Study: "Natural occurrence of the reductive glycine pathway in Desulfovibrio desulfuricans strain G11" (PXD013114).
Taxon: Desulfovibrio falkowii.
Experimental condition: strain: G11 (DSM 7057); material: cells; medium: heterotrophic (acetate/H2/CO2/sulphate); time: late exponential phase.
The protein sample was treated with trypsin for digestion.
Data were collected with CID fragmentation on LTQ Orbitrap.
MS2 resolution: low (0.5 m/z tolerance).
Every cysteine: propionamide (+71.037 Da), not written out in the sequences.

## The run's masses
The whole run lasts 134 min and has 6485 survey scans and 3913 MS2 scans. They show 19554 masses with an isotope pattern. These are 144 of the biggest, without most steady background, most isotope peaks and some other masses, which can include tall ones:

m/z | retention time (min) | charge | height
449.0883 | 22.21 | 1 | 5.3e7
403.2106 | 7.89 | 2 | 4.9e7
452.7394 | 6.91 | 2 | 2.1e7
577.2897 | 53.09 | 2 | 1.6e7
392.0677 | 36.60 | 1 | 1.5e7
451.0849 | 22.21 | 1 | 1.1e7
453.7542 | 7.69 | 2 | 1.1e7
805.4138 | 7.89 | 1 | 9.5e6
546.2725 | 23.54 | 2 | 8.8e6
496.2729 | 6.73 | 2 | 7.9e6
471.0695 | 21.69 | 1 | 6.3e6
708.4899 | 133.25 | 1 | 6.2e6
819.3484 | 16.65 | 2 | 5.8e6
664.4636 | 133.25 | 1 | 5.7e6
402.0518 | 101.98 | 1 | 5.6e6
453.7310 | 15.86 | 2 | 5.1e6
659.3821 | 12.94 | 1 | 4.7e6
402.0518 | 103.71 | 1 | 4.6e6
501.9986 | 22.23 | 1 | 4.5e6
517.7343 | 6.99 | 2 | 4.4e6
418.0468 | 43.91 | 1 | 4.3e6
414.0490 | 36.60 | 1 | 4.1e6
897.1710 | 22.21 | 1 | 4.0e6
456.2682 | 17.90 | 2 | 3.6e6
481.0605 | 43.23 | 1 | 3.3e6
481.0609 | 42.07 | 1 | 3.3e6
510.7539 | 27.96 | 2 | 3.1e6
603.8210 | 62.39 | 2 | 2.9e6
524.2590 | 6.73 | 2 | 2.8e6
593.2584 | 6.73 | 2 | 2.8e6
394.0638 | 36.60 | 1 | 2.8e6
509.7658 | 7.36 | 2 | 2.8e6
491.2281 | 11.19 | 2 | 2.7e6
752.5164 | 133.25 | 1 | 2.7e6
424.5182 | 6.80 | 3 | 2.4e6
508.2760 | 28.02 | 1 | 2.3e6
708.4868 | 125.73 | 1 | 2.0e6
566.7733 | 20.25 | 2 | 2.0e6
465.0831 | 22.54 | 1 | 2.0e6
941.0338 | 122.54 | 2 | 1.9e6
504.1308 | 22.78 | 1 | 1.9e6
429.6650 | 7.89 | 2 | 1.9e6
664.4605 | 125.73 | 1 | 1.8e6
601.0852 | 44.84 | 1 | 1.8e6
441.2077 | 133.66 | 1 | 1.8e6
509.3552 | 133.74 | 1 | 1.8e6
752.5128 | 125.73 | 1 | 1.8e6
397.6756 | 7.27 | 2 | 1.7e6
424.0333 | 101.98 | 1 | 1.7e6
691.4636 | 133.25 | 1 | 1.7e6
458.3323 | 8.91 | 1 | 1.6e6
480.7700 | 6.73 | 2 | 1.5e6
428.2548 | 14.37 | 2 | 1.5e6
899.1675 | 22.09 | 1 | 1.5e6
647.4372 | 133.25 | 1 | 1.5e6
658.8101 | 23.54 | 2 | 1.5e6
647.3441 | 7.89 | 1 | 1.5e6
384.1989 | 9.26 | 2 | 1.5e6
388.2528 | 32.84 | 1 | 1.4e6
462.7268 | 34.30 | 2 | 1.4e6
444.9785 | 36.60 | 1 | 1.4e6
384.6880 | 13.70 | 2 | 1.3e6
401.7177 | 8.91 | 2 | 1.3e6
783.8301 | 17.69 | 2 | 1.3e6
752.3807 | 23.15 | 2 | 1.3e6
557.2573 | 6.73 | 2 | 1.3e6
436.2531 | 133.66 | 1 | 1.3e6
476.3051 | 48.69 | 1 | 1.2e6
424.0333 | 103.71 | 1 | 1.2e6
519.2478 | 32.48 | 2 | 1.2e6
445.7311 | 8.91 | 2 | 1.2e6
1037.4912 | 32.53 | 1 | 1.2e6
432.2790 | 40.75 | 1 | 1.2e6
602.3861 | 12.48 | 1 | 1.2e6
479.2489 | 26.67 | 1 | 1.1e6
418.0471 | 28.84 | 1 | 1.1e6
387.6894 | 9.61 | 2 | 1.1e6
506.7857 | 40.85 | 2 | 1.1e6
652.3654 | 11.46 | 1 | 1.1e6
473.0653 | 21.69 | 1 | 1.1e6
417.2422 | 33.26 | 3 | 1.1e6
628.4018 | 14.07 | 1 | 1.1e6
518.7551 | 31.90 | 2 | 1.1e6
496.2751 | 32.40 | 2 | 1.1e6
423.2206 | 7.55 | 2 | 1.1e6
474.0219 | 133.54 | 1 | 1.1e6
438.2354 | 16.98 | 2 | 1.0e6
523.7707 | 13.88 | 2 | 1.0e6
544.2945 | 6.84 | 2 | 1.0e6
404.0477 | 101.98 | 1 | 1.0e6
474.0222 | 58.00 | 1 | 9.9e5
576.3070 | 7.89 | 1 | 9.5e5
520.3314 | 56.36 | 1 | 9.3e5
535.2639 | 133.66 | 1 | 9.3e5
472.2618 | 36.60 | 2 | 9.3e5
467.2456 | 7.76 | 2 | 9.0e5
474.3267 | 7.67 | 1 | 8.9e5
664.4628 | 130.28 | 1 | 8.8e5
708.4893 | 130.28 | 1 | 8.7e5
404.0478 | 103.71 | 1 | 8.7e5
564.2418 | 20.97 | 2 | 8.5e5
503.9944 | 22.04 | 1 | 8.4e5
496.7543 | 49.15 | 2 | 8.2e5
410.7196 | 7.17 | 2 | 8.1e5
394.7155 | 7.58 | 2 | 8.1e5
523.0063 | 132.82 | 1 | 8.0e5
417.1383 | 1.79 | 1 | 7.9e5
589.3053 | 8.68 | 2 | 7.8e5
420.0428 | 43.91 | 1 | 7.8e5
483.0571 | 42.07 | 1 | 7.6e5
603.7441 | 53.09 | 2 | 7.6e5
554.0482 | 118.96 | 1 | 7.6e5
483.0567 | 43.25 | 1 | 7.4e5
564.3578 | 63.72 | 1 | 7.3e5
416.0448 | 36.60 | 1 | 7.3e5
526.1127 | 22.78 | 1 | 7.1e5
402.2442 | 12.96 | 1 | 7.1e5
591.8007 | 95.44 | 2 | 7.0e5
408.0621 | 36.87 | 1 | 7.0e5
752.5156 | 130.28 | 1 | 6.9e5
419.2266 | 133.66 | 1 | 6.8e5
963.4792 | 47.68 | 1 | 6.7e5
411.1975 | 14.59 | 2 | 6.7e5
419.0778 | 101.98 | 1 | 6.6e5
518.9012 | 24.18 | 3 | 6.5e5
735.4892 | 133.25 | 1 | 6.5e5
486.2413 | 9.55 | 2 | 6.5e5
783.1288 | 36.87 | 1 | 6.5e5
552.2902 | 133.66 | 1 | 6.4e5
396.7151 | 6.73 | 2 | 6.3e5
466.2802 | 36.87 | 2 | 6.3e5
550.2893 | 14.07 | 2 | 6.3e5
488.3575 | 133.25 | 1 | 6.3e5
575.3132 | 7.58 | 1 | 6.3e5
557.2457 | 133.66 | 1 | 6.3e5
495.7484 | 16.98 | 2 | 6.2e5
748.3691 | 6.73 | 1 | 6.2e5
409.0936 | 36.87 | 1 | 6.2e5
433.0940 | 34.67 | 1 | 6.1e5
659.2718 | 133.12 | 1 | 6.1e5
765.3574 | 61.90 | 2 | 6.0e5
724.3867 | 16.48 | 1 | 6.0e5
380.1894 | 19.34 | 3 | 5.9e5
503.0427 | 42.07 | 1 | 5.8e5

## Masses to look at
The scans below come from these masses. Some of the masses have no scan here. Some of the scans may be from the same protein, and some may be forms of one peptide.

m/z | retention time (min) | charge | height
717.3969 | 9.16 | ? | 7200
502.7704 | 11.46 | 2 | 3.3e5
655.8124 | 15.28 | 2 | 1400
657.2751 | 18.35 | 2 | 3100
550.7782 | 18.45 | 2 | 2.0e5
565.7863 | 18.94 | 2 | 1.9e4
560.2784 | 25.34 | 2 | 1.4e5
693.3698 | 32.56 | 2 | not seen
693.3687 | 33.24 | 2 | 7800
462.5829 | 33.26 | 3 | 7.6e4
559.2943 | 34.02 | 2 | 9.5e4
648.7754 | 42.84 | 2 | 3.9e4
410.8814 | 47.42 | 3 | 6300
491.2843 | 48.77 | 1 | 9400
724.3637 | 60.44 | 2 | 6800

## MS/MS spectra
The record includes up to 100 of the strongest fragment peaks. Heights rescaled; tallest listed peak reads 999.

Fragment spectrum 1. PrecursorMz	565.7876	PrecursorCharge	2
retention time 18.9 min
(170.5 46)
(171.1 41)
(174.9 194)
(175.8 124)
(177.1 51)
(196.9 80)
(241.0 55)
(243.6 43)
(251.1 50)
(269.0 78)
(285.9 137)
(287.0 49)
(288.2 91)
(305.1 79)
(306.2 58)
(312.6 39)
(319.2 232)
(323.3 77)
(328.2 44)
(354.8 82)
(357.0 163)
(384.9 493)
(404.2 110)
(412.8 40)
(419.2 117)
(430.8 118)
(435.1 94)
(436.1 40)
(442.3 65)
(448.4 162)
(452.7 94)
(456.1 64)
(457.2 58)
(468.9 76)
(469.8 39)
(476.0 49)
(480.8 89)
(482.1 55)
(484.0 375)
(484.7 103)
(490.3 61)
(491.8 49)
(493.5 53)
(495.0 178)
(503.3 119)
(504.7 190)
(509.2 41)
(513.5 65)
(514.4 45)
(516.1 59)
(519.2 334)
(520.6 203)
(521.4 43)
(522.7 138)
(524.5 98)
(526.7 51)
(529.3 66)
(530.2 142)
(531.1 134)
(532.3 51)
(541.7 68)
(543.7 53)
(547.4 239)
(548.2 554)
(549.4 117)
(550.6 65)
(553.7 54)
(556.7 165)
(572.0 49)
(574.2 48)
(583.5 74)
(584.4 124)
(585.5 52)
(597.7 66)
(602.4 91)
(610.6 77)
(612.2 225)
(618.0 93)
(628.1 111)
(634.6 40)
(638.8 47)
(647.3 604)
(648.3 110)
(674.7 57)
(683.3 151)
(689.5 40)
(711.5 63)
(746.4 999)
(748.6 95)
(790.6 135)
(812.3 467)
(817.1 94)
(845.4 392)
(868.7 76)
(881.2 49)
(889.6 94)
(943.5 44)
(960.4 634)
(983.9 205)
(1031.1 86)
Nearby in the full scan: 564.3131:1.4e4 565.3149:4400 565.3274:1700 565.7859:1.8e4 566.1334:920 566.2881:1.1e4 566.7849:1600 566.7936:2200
Peaks accounted for: 319.2 y3 +GDK; 519.2 y5 +AE; 647.3 y6 +Q; 746.4 y7 +V; 845.4 y8 +V; 960.4 y9 +D; 480.8 y9^2; 171.1 b2 +VA; 285.9 b3 +D; 384.9 b4 +V; 484.0 b5 +V; 612.2 b6 +Q; 683.3 b7 +A; 812.3 b8 +E; 556.7 precursor-H2O^2; 648.3 y6 isotope
Candidate: VADVVQAEGDK (near certain)
Protein: FAD-dependent oxidoreductase (Defa_00580, A0ABQ0E4D7)

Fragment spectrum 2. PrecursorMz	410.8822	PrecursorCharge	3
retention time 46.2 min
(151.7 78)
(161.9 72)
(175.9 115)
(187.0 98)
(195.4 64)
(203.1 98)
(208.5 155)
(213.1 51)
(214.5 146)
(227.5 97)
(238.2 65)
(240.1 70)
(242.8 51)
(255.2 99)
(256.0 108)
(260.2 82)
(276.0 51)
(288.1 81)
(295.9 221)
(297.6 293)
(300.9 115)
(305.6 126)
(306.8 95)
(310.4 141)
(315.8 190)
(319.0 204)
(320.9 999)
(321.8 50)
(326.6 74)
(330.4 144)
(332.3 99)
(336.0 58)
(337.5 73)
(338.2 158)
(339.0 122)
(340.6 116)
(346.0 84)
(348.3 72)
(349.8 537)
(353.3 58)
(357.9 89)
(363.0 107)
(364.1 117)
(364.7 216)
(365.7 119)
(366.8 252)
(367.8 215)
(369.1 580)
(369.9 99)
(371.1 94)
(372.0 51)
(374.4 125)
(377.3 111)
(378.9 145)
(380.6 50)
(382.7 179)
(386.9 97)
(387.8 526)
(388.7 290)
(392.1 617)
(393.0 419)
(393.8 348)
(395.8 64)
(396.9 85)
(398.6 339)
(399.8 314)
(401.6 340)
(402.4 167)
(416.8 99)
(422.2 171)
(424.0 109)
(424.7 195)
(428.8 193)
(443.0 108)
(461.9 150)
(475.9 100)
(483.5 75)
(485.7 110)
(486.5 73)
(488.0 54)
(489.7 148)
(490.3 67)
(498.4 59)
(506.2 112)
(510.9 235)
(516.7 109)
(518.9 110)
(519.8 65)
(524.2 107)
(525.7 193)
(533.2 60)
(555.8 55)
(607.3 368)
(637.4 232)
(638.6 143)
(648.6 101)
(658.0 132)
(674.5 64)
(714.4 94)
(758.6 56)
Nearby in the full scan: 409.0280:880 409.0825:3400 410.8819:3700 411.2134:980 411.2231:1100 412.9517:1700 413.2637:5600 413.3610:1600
Peaks accounted for: 288.1 y2 +IR; 490.3 y4 +TT; 637.4 y5 +F; 518.9 y8^2 +RQD; 392.1 y9^3 +H; 240.1 b4^2
Candidate: GHRQDFTTIR (very likely)
Protein: Large ribosomal subunit protein bL21 (rplU_1, A0ABQ0ECX0)

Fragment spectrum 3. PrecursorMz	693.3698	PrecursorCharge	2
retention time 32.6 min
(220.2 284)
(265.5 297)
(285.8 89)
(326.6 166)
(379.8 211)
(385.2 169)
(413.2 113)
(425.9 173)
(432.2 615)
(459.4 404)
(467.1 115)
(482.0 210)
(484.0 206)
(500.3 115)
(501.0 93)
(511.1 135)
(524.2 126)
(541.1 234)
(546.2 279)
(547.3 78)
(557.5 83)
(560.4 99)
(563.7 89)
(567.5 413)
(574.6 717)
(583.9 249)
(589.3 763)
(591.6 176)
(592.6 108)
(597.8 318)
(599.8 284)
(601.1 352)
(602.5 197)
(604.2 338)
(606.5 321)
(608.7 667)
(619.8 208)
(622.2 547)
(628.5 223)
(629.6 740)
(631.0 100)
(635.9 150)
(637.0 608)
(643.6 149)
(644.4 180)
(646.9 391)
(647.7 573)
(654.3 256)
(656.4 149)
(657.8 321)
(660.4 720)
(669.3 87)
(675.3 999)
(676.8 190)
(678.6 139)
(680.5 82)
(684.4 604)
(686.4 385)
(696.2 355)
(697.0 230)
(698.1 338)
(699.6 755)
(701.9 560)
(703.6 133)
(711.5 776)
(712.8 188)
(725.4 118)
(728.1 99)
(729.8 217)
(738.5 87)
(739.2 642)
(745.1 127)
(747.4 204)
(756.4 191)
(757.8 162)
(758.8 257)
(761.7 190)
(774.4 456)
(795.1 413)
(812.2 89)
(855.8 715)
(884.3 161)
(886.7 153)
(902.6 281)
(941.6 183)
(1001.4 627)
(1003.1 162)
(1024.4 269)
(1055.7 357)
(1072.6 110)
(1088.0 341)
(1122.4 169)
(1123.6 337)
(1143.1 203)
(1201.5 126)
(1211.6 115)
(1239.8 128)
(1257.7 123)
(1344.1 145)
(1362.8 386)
Against scan 1, this peptide measures about 255.16 Da heavier. Shared peaks include scan 1's b4. Shifted by that mass, divided by the ion's charge: that scan's y3 to 574.6 (y5 here), y5 to 774.4 (y7 here), y6 to 902.6 (y8 here), y7 to 1001.4 (y9 here), y9^2 to 608.7 (y11^2 here).
Peaks accounted for: 574.6 y5; 774.4 y7 +AE; 902.6 y8 +Q; 1001.4 y9 +V; 608.7 y11^2 +DV; 385.2 b4; 1211.6 b12; 606.5 b12^2; 500.3 y4-NH3; 756.4 y7-H2O; 684.4 precursor-H2O^2
Candidate: VADVVQAEGDKVR (near certain)
Protein: FAD-dependent oxidoreductase (Defa_00580, A0ABQ0E4D7)

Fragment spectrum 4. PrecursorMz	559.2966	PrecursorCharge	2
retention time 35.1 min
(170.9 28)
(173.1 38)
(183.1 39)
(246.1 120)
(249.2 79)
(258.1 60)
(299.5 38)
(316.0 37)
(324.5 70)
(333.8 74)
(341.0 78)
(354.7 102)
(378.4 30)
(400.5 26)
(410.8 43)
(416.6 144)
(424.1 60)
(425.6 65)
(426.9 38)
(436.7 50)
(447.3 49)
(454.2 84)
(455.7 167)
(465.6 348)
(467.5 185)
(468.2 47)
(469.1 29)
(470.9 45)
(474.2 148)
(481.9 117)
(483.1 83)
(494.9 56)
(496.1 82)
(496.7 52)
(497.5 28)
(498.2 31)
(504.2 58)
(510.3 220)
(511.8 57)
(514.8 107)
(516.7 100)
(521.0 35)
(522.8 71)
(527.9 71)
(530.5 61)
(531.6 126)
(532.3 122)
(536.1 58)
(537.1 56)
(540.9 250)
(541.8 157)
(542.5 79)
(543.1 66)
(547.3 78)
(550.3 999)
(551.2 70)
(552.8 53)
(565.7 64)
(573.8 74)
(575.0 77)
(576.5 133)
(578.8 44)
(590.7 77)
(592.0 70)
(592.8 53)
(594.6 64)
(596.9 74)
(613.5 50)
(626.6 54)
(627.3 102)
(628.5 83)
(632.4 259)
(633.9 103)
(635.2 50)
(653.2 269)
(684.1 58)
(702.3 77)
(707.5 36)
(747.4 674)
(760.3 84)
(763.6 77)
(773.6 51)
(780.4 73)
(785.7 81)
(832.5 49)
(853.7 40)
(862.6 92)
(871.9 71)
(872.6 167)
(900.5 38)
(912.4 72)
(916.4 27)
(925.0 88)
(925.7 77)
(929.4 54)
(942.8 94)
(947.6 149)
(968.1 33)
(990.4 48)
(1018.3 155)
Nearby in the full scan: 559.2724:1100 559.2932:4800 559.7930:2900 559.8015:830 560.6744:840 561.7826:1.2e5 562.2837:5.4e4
Peaks accounted for: 246.1 y2 +AR; 416.6 y4 +VA; 531.6 y5 +D; 632.4 y6 +T; 747.4 y7 +D; 947.6 y9 +SI; 258.1 b3 +VAS; 702.3 b7; 872.6 b9 +VA; 465.6 y9-H2O^2; 550.3 precursor-H2O^2
Candidate: VASIDTDVAAR (near certain)
Protein: YceI family protein (Defa_26540, A0ABQ0EC47)

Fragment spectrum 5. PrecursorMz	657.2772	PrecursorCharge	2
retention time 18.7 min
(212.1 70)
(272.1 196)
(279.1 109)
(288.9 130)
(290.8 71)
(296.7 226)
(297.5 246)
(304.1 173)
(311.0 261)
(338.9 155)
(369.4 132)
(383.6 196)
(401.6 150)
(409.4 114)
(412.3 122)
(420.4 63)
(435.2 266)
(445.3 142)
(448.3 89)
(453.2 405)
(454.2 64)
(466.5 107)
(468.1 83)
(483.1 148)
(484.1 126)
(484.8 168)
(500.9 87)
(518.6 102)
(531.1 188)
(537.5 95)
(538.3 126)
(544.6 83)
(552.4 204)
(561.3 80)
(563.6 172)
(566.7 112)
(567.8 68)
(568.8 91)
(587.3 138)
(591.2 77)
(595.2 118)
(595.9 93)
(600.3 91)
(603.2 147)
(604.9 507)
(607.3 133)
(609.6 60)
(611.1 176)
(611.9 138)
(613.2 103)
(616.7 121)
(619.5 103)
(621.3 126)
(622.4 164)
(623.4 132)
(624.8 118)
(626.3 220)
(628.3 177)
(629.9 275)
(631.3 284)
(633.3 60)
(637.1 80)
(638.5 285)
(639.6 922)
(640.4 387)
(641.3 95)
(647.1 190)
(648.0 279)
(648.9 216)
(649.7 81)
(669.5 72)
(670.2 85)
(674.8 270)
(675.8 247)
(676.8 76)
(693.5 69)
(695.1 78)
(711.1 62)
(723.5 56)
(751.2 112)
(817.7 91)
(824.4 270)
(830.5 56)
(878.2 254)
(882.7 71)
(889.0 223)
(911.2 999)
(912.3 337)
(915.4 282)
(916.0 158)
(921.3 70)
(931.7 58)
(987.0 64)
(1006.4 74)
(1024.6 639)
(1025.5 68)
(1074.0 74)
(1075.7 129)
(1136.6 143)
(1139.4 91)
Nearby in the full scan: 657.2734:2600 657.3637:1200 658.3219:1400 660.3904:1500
Peaks accounted for: 304.1 y2 +ER; 435.2 y3 +M; 824.4 y6 +NM[Oxidation]Q; 911.2 y7 +S; 1024.6 y8 +I; 603.2 b5; 1006.4 y8-H2O; 272.1 b2-NH3; 648.0 precursor-H2O^2; 912.3 y7 isotope; 1025.5 y8 isotope
Candidate: NCISNM[Oxidation]QMER via the M+1 peak (very likely)
Protein: FAD-dependent oxidoreductase (Defa_00580, A0ABQ0E4D7)

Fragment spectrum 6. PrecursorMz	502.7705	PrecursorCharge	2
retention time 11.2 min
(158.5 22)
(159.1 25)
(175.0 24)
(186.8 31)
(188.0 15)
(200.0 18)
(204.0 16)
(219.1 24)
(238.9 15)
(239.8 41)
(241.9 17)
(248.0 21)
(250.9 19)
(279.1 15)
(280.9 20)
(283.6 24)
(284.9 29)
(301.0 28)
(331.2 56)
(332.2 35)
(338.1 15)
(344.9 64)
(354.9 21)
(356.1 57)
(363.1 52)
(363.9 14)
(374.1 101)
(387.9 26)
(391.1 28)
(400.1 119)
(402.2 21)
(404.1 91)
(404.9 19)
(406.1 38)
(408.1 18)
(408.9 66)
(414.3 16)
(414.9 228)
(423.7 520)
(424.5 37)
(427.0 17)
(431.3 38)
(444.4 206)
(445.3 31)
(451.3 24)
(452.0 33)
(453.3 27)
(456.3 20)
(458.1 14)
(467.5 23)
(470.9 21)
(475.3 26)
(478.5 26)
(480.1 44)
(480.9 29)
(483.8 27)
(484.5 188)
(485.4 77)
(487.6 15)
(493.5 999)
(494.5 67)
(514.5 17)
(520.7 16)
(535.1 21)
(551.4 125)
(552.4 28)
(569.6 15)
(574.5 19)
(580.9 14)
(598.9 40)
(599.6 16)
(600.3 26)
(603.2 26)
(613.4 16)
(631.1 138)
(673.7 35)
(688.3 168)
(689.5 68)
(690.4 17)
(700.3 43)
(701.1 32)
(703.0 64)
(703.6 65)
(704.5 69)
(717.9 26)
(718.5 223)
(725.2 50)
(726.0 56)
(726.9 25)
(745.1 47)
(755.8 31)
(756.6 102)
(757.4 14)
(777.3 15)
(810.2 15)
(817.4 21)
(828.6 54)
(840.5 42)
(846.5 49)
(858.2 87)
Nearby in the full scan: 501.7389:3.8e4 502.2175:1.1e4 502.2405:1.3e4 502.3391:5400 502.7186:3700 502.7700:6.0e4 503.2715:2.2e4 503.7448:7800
Peaks accounted for: 331.2 y3 +ALK; 402.2 y4 +A; 631.1 y7 +GTA; 718.5 y8 +S; 846.5 y9 +Q; 423.7 y9^2; 159.1 b2 +SA; 374.1 b4 +QS; 603.2 b7 +GTA; 745.1 b9 +AA; 858.2 b10 +L; 456.3 y5-NH3; 414.9 y9-H2O^2; 356.1 b4-H2O; 493.5 precursor-H2O^2
Candidate: SAQSGTAAALK (near certain)
Protein: FAD-dependent oxidoreductase (Defa_00580, A0ABQ0E4D7)

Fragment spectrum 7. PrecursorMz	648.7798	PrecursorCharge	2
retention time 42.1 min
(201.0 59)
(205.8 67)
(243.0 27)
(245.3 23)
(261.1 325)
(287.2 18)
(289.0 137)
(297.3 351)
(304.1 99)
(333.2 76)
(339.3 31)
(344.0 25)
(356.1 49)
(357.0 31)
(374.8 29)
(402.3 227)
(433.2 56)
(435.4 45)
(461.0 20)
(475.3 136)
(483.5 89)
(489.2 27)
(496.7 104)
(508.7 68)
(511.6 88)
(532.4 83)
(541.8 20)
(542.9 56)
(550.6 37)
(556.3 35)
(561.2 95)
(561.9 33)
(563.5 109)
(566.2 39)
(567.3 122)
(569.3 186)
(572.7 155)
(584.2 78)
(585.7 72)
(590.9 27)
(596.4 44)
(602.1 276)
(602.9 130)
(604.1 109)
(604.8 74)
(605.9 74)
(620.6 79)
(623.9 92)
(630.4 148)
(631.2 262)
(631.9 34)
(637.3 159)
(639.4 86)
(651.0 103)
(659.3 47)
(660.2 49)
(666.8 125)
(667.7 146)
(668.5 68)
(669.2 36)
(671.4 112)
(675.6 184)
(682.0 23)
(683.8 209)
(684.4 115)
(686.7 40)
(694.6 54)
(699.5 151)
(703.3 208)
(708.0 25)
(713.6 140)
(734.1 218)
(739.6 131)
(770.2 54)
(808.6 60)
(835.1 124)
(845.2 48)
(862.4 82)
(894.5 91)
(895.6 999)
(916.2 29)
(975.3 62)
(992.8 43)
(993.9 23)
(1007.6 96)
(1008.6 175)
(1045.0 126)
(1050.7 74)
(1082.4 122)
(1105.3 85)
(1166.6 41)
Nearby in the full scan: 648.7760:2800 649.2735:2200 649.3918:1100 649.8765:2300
Peaks accounted for: 304.1 y2 +ER; 895.6 y7; 1008.6 y8 +I; 289.0 b2 +NC; 402.3 b3 +I; 489.2 b4 +S; 862.4 b7 +NMQ; 287.2 y2-NH3; 975.3 b8-H2O; 261.1 a2
Candidate: NCISNMQMER (near certain)
Protein: FAD-dependent oxidoreductase (Defa_00580, A0ABQ0E4D7)

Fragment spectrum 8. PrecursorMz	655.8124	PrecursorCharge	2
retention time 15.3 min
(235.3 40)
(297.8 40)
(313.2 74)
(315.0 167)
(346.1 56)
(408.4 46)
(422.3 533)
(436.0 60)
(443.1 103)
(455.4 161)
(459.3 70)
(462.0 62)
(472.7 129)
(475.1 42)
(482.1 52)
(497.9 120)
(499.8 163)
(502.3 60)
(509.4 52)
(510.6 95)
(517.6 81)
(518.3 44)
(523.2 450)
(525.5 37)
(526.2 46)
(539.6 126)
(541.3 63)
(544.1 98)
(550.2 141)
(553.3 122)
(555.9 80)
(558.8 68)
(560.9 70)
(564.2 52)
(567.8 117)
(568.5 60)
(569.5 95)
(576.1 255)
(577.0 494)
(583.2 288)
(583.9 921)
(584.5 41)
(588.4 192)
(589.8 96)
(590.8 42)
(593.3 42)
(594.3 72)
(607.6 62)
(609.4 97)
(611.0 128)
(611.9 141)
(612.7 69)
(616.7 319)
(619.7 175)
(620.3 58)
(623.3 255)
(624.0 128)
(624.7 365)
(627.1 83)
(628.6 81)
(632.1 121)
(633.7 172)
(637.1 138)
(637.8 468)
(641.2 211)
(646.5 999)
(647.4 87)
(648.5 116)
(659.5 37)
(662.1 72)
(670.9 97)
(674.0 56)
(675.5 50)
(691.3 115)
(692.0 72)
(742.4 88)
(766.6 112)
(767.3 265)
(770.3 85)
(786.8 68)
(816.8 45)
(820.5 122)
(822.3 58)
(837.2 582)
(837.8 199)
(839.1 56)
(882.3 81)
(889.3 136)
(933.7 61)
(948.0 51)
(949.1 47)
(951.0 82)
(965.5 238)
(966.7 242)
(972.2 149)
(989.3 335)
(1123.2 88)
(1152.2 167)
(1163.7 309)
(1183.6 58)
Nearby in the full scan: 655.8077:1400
Peaks accounted for: 422.3 y3 +TCK; 523.2 y4 +T; 837.2 y7 +ADK; 965.5 y8 +Q; 627.1 y10^2 +TW; 544.1 b5; 989.3 b9; 1163.7 b10 +C; 820.5 y7-NH3; 526.2 b5-H2O; 641.2 b6-H2O; 770.3 b7-NH3; 646.5 precursor-H2O^2
Candidate: GTWQADKTTCK via the M+1 peak (near certain)
Protein: HdeA/HdeB family protein (Defa_00790, A0ABQ0E4D0)

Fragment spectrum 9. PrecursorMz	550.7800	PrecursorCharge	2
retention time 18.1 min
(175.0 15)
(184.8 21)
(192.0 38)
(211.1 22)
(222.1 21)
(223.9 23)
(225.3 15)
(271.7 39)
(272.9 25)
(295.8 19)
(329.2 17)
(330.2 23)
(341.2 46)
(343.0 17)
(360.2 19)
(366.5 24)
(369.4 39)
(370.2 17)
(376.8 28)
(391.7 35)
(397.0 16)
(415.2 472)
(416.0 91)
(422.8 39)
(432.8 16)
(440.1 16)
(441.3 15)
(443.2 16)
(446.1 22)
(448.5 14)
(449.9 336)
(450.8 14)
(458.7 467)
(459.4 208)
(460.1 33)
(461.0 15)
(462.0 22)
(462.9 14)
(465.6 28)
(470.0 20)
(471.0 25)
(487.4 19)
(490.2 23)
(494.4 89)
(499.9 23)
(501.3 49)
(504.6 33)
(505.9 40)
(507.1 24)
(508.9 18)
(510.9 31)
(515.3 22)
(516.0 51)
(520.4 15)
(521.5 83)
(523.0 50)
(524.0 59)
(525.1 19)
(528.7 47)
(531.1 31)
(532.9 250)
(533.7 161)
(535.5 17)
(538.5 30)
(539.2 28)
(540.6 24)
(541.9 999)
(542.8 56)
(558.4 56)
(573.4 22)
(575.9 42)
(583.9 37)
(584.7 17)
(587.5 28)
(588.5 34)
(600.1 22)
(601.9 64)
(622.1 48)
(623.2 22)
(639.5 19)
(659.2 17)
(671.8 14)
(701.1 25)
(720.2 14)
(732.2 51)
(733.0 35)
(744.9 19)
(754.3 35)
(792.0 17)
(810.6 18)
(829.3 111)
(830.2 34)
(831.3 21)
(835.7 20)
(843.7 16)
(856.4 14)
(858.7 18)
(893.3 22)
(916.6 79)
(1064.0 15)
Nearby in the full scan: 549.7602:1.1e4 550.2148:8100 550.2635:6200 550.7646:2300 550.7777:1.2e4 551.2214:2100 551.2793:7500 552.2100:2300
Peaks accounted for: 501.3 y5; 732.2 y7 +CG; 829.3 y8 +P; 415.2 y8^2; 458.7 y9^2 +S; 494.4 y10^2 +A; 600.1 b6; 449.9 y9-H2O^2; 341.2 a4; 541.9 precursor-H2O^2; 830.2 y8 isotope
Candidate: LASPCGPTAGR (near certain)
Protein: FAD-dependent oxidoreductase (Defa_00580, A0ABQ0E4D7)

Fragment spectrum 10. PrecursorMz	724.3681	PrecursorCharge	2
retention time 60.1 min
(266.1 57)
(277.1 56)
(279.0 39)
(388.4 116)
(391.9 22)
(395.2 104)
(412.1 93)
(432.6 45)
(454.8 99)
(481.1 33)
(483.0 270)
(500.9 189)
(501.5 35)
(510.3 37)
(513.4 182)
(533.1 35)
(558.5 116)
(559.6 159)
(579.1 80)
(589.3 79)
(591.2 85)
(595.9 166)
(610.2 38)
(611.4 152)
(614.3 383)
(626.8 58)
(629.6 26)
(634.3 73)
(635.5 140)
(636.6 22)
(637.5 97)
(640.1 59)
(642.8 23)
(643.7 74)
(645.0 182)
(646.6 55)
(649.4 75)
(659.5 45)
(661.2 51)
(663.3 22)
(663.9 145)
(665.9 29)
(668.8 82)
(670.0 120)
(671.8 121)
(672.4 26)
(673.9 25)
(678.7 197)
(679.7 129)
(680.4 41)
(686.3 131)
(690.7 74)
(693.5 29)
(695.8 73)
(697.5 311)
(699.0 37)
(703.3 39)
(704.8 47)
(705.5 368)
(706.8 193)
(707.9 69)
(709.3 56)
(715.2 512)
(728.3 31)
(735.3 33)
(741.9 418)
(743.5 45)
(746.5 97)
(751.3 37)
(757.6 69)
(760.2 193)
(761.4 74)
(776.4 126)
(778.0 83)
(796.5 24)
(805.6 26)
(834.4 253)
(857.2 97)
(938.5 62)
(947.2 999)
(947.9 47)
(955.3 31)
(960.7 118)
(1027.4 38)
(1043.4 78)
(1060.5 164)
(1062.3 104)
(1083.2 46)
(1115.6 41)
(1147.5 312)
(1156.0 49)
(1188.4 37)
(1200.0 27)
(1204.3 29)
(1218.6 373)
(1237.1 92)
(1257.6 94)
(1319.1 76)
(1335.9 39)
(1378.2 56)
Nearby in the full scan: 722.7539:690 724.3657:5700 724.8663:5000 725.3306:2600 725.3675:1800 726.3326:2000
Peaks accounted for: 591.2 y5; 705.5 y6 +N; 834.4 y7 +E; 947.2 y8 +L; 1060.5 y9 +I; 1147.5 y10 +S; 1218.6 y11 +A; 614.3 b6; 743.5 b7 +E; 857.2 b8 +N; 1188.4 b11 +DDT; 1043.4 y9-NH3; 483.0 b5-H2O; 955.3 b9-NH3; 715.2 precursor-H2O^2
Candidate: TQASILENDDTLK (near certain)
Protein: HdeA/HdeB family protein (Defa_00790, A0ABQ0E4D0)

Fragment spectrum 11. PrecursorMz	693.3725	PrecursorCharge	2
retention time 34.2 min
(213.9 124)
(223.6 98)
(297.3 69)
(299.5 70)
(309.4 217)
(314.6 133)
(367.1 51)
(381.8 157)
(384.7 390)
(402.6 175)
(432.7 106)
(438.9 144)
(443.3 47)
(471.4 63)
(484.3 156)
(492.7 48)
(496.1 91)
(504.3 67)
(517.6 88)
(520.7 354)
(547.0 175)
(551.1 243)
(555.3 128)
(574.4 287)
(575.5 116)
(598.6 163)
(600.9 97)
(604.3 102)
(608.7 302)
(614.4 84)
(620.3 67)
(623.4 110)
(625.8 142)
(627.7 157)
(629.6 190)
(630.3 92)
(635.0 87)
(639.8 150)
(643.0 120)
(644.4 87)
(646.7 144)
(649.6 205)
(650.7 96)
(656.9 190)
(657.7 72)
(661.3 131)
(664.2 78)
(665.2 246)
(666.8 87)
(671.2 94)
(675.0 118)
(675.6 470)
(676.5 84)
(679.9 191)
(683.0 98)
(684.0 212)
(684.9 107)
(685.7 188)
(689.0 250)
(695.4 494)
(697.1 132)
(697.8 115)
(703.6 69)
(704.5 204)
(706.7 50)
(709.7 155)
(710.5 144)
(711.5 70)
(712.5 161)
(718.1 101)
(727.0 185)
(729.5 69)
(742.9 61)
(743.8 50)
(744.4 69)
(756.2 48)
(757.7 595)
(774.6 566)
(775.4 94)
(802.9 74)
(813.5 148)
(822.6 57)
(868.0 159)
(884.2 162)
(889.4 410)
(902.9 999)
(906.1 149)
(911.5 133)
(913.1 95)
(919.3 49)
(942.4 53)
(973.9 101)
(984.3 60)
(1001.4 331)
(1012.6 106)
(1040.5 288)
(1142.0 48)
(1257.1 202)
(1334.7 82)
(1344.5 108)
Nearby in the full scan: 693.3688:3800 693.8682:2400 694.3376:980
Same precursor as scan 3, but 2 min later. Shared peaks include that scan's y5, y7, y8, y9 and y11^2.
Peaks accounted for: 402.6 y3 +KVR; 517.6 y4 +D; 574.4 y5 +G; 703.6 y6 +E; 774.6 y7 +A; 902.9 y8 +Q; 1001.4 y9 +V; 551.1 y10^2 +V; 608.7 y11^2 +D; 484.3 b5; 575.5 y5 isotope; 775.4 y7 isotope
Candidate: VADVVQAEGDKVR (near certain)
Protein: FAD-dependent oxidoreductase (Defa_00580, A0ABQ0E4D7)

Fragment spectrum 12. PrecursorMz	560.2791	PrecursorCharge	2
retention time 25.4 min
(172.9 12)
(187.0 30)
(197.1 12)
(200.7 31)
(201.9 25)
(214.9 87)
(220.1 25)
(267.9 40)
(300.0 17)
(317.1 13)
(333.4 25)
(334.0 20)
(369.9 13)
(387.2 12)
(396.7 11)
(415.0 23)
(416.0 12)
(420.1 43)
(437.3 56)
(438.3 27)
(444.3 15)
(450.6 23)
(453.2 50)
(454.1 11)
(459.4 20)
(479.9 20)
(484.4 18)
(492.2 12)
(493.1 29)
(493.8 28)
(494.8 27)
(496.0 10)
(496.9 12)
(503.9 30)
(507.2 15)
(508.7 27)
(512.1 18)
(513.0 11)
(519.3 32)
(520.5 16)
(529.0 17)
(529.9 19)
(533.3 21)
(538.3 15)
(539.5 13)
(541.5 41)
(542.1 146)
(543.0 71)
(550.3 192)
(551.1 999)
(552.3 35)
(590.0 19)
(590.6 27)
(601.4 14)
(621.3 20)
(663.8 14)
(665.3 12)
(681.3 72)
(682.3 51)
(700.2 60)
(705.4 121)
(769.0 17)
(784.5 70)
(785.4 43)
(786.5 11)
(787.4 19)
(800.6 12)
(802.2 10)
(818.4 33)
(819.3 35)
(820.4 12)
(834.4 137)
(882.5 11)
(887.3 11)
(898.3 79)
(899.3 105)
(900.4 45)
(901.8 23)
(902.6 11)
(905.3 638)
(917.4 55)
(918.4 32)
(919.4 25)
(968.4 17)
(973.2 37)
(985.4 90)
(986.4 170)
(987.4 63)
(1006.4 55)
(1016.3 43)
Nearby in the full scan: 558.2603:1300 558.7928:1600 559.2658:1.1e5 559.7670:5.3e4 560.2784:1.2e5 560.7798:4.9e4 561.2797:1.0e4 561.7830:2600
Peaks accounted for: 420.1 y4; 519.3 y5 +V; 705.4 y7 +DA; 834.4 y8 +E; 905.3 y9 +A; 453.2 y9^2; 1006.4 y10 +T; 214.9 b2 +LT; 415.0 b4 +AE; 700.2 b7 +DAV; 973.2 b10 +SGE; 187.0 a2; 551.1 precursor-H2O^2
Candidate: LTAEDAVSGEK (near certain)
Protein: FAD-dependent oxidoreductase (Defa_00580, A0ABQ0E4D7)

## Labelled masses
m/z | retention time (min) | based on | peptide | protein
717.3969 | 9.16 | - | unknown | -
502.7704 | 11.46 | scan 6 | SAQSGTAAALK | FAD-dependent oxidoreductase (A0ABQ0E4D7)
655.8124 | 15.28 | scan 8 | GTWQADKTTCK via the M+1 peak | HdeA/HdeB family protein (A0ABQ0E4D0)
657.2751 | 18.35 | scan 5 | NCISNM[Oxidation]QMER via the M+1 peak | FAD-dependent oxidoreductase (A0ABQ0E4D7)
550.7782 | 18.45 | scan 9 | LASPCGPTAGR | FAD-dependent oxidoreductase (A0ABQ0E4D7)
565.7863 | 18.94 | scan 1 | VADVVQAEGDK | FAD-dependent oxidoreductase (A0ABQ0E4D7)
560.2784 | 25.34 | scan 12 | LTAEDAVSGEK | FAD-dependent oxidoreductase (A0ABQ0E4D7)
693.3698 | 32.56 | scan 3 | VADVVQAEGDKVR | FAD-dependent oxidoreductase (A0ABQ0E4D7)
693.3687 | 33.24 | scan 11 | VADVVQAEGDKVR | FAD-dependent oxidoreductase (A0ABQ0E4D7)
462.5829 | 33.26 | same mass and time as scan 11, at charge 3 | VADVVQAEGDKVR | FAD-dependent oxidoreductase (A0ABQ0E4D7)
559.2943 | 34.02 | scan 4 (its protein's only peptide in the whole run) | VASIDTDVAAR | YceI family protein (A0ABQ0EC47) (rests on one peptide)
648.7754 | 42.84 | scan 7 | NCISNMQMER | FAD-dependent oxidoreductase (A0ABQ0E4D7)
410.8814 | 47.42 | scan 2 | GHRQDFTTIR | Large ribosomal subunit protein bL21 (A0ABQ0ECX0)
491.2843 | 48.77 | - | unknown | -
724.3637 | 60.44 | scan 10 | TQASILENDDTLK | HdeA/HdeB family protein (A0ABQ0E4D0)

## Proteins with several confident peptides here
- Scans 1, 3, 5, 6, 7, 9, 11 and 12: 6 peptides of FAD-dependent oxidoreductase (Defa_00580, A0ABQ0E4D7). These scans cover residues 205-225, 312-335 and 393-403 of its 411 residues.
- Scans 8 and 10: 2 peptides of HdeA/HdeB family protein (Defa_00790, A0ABQ0E4D0). These scans cover residues 108-118 and 144-156 of its 179 residues.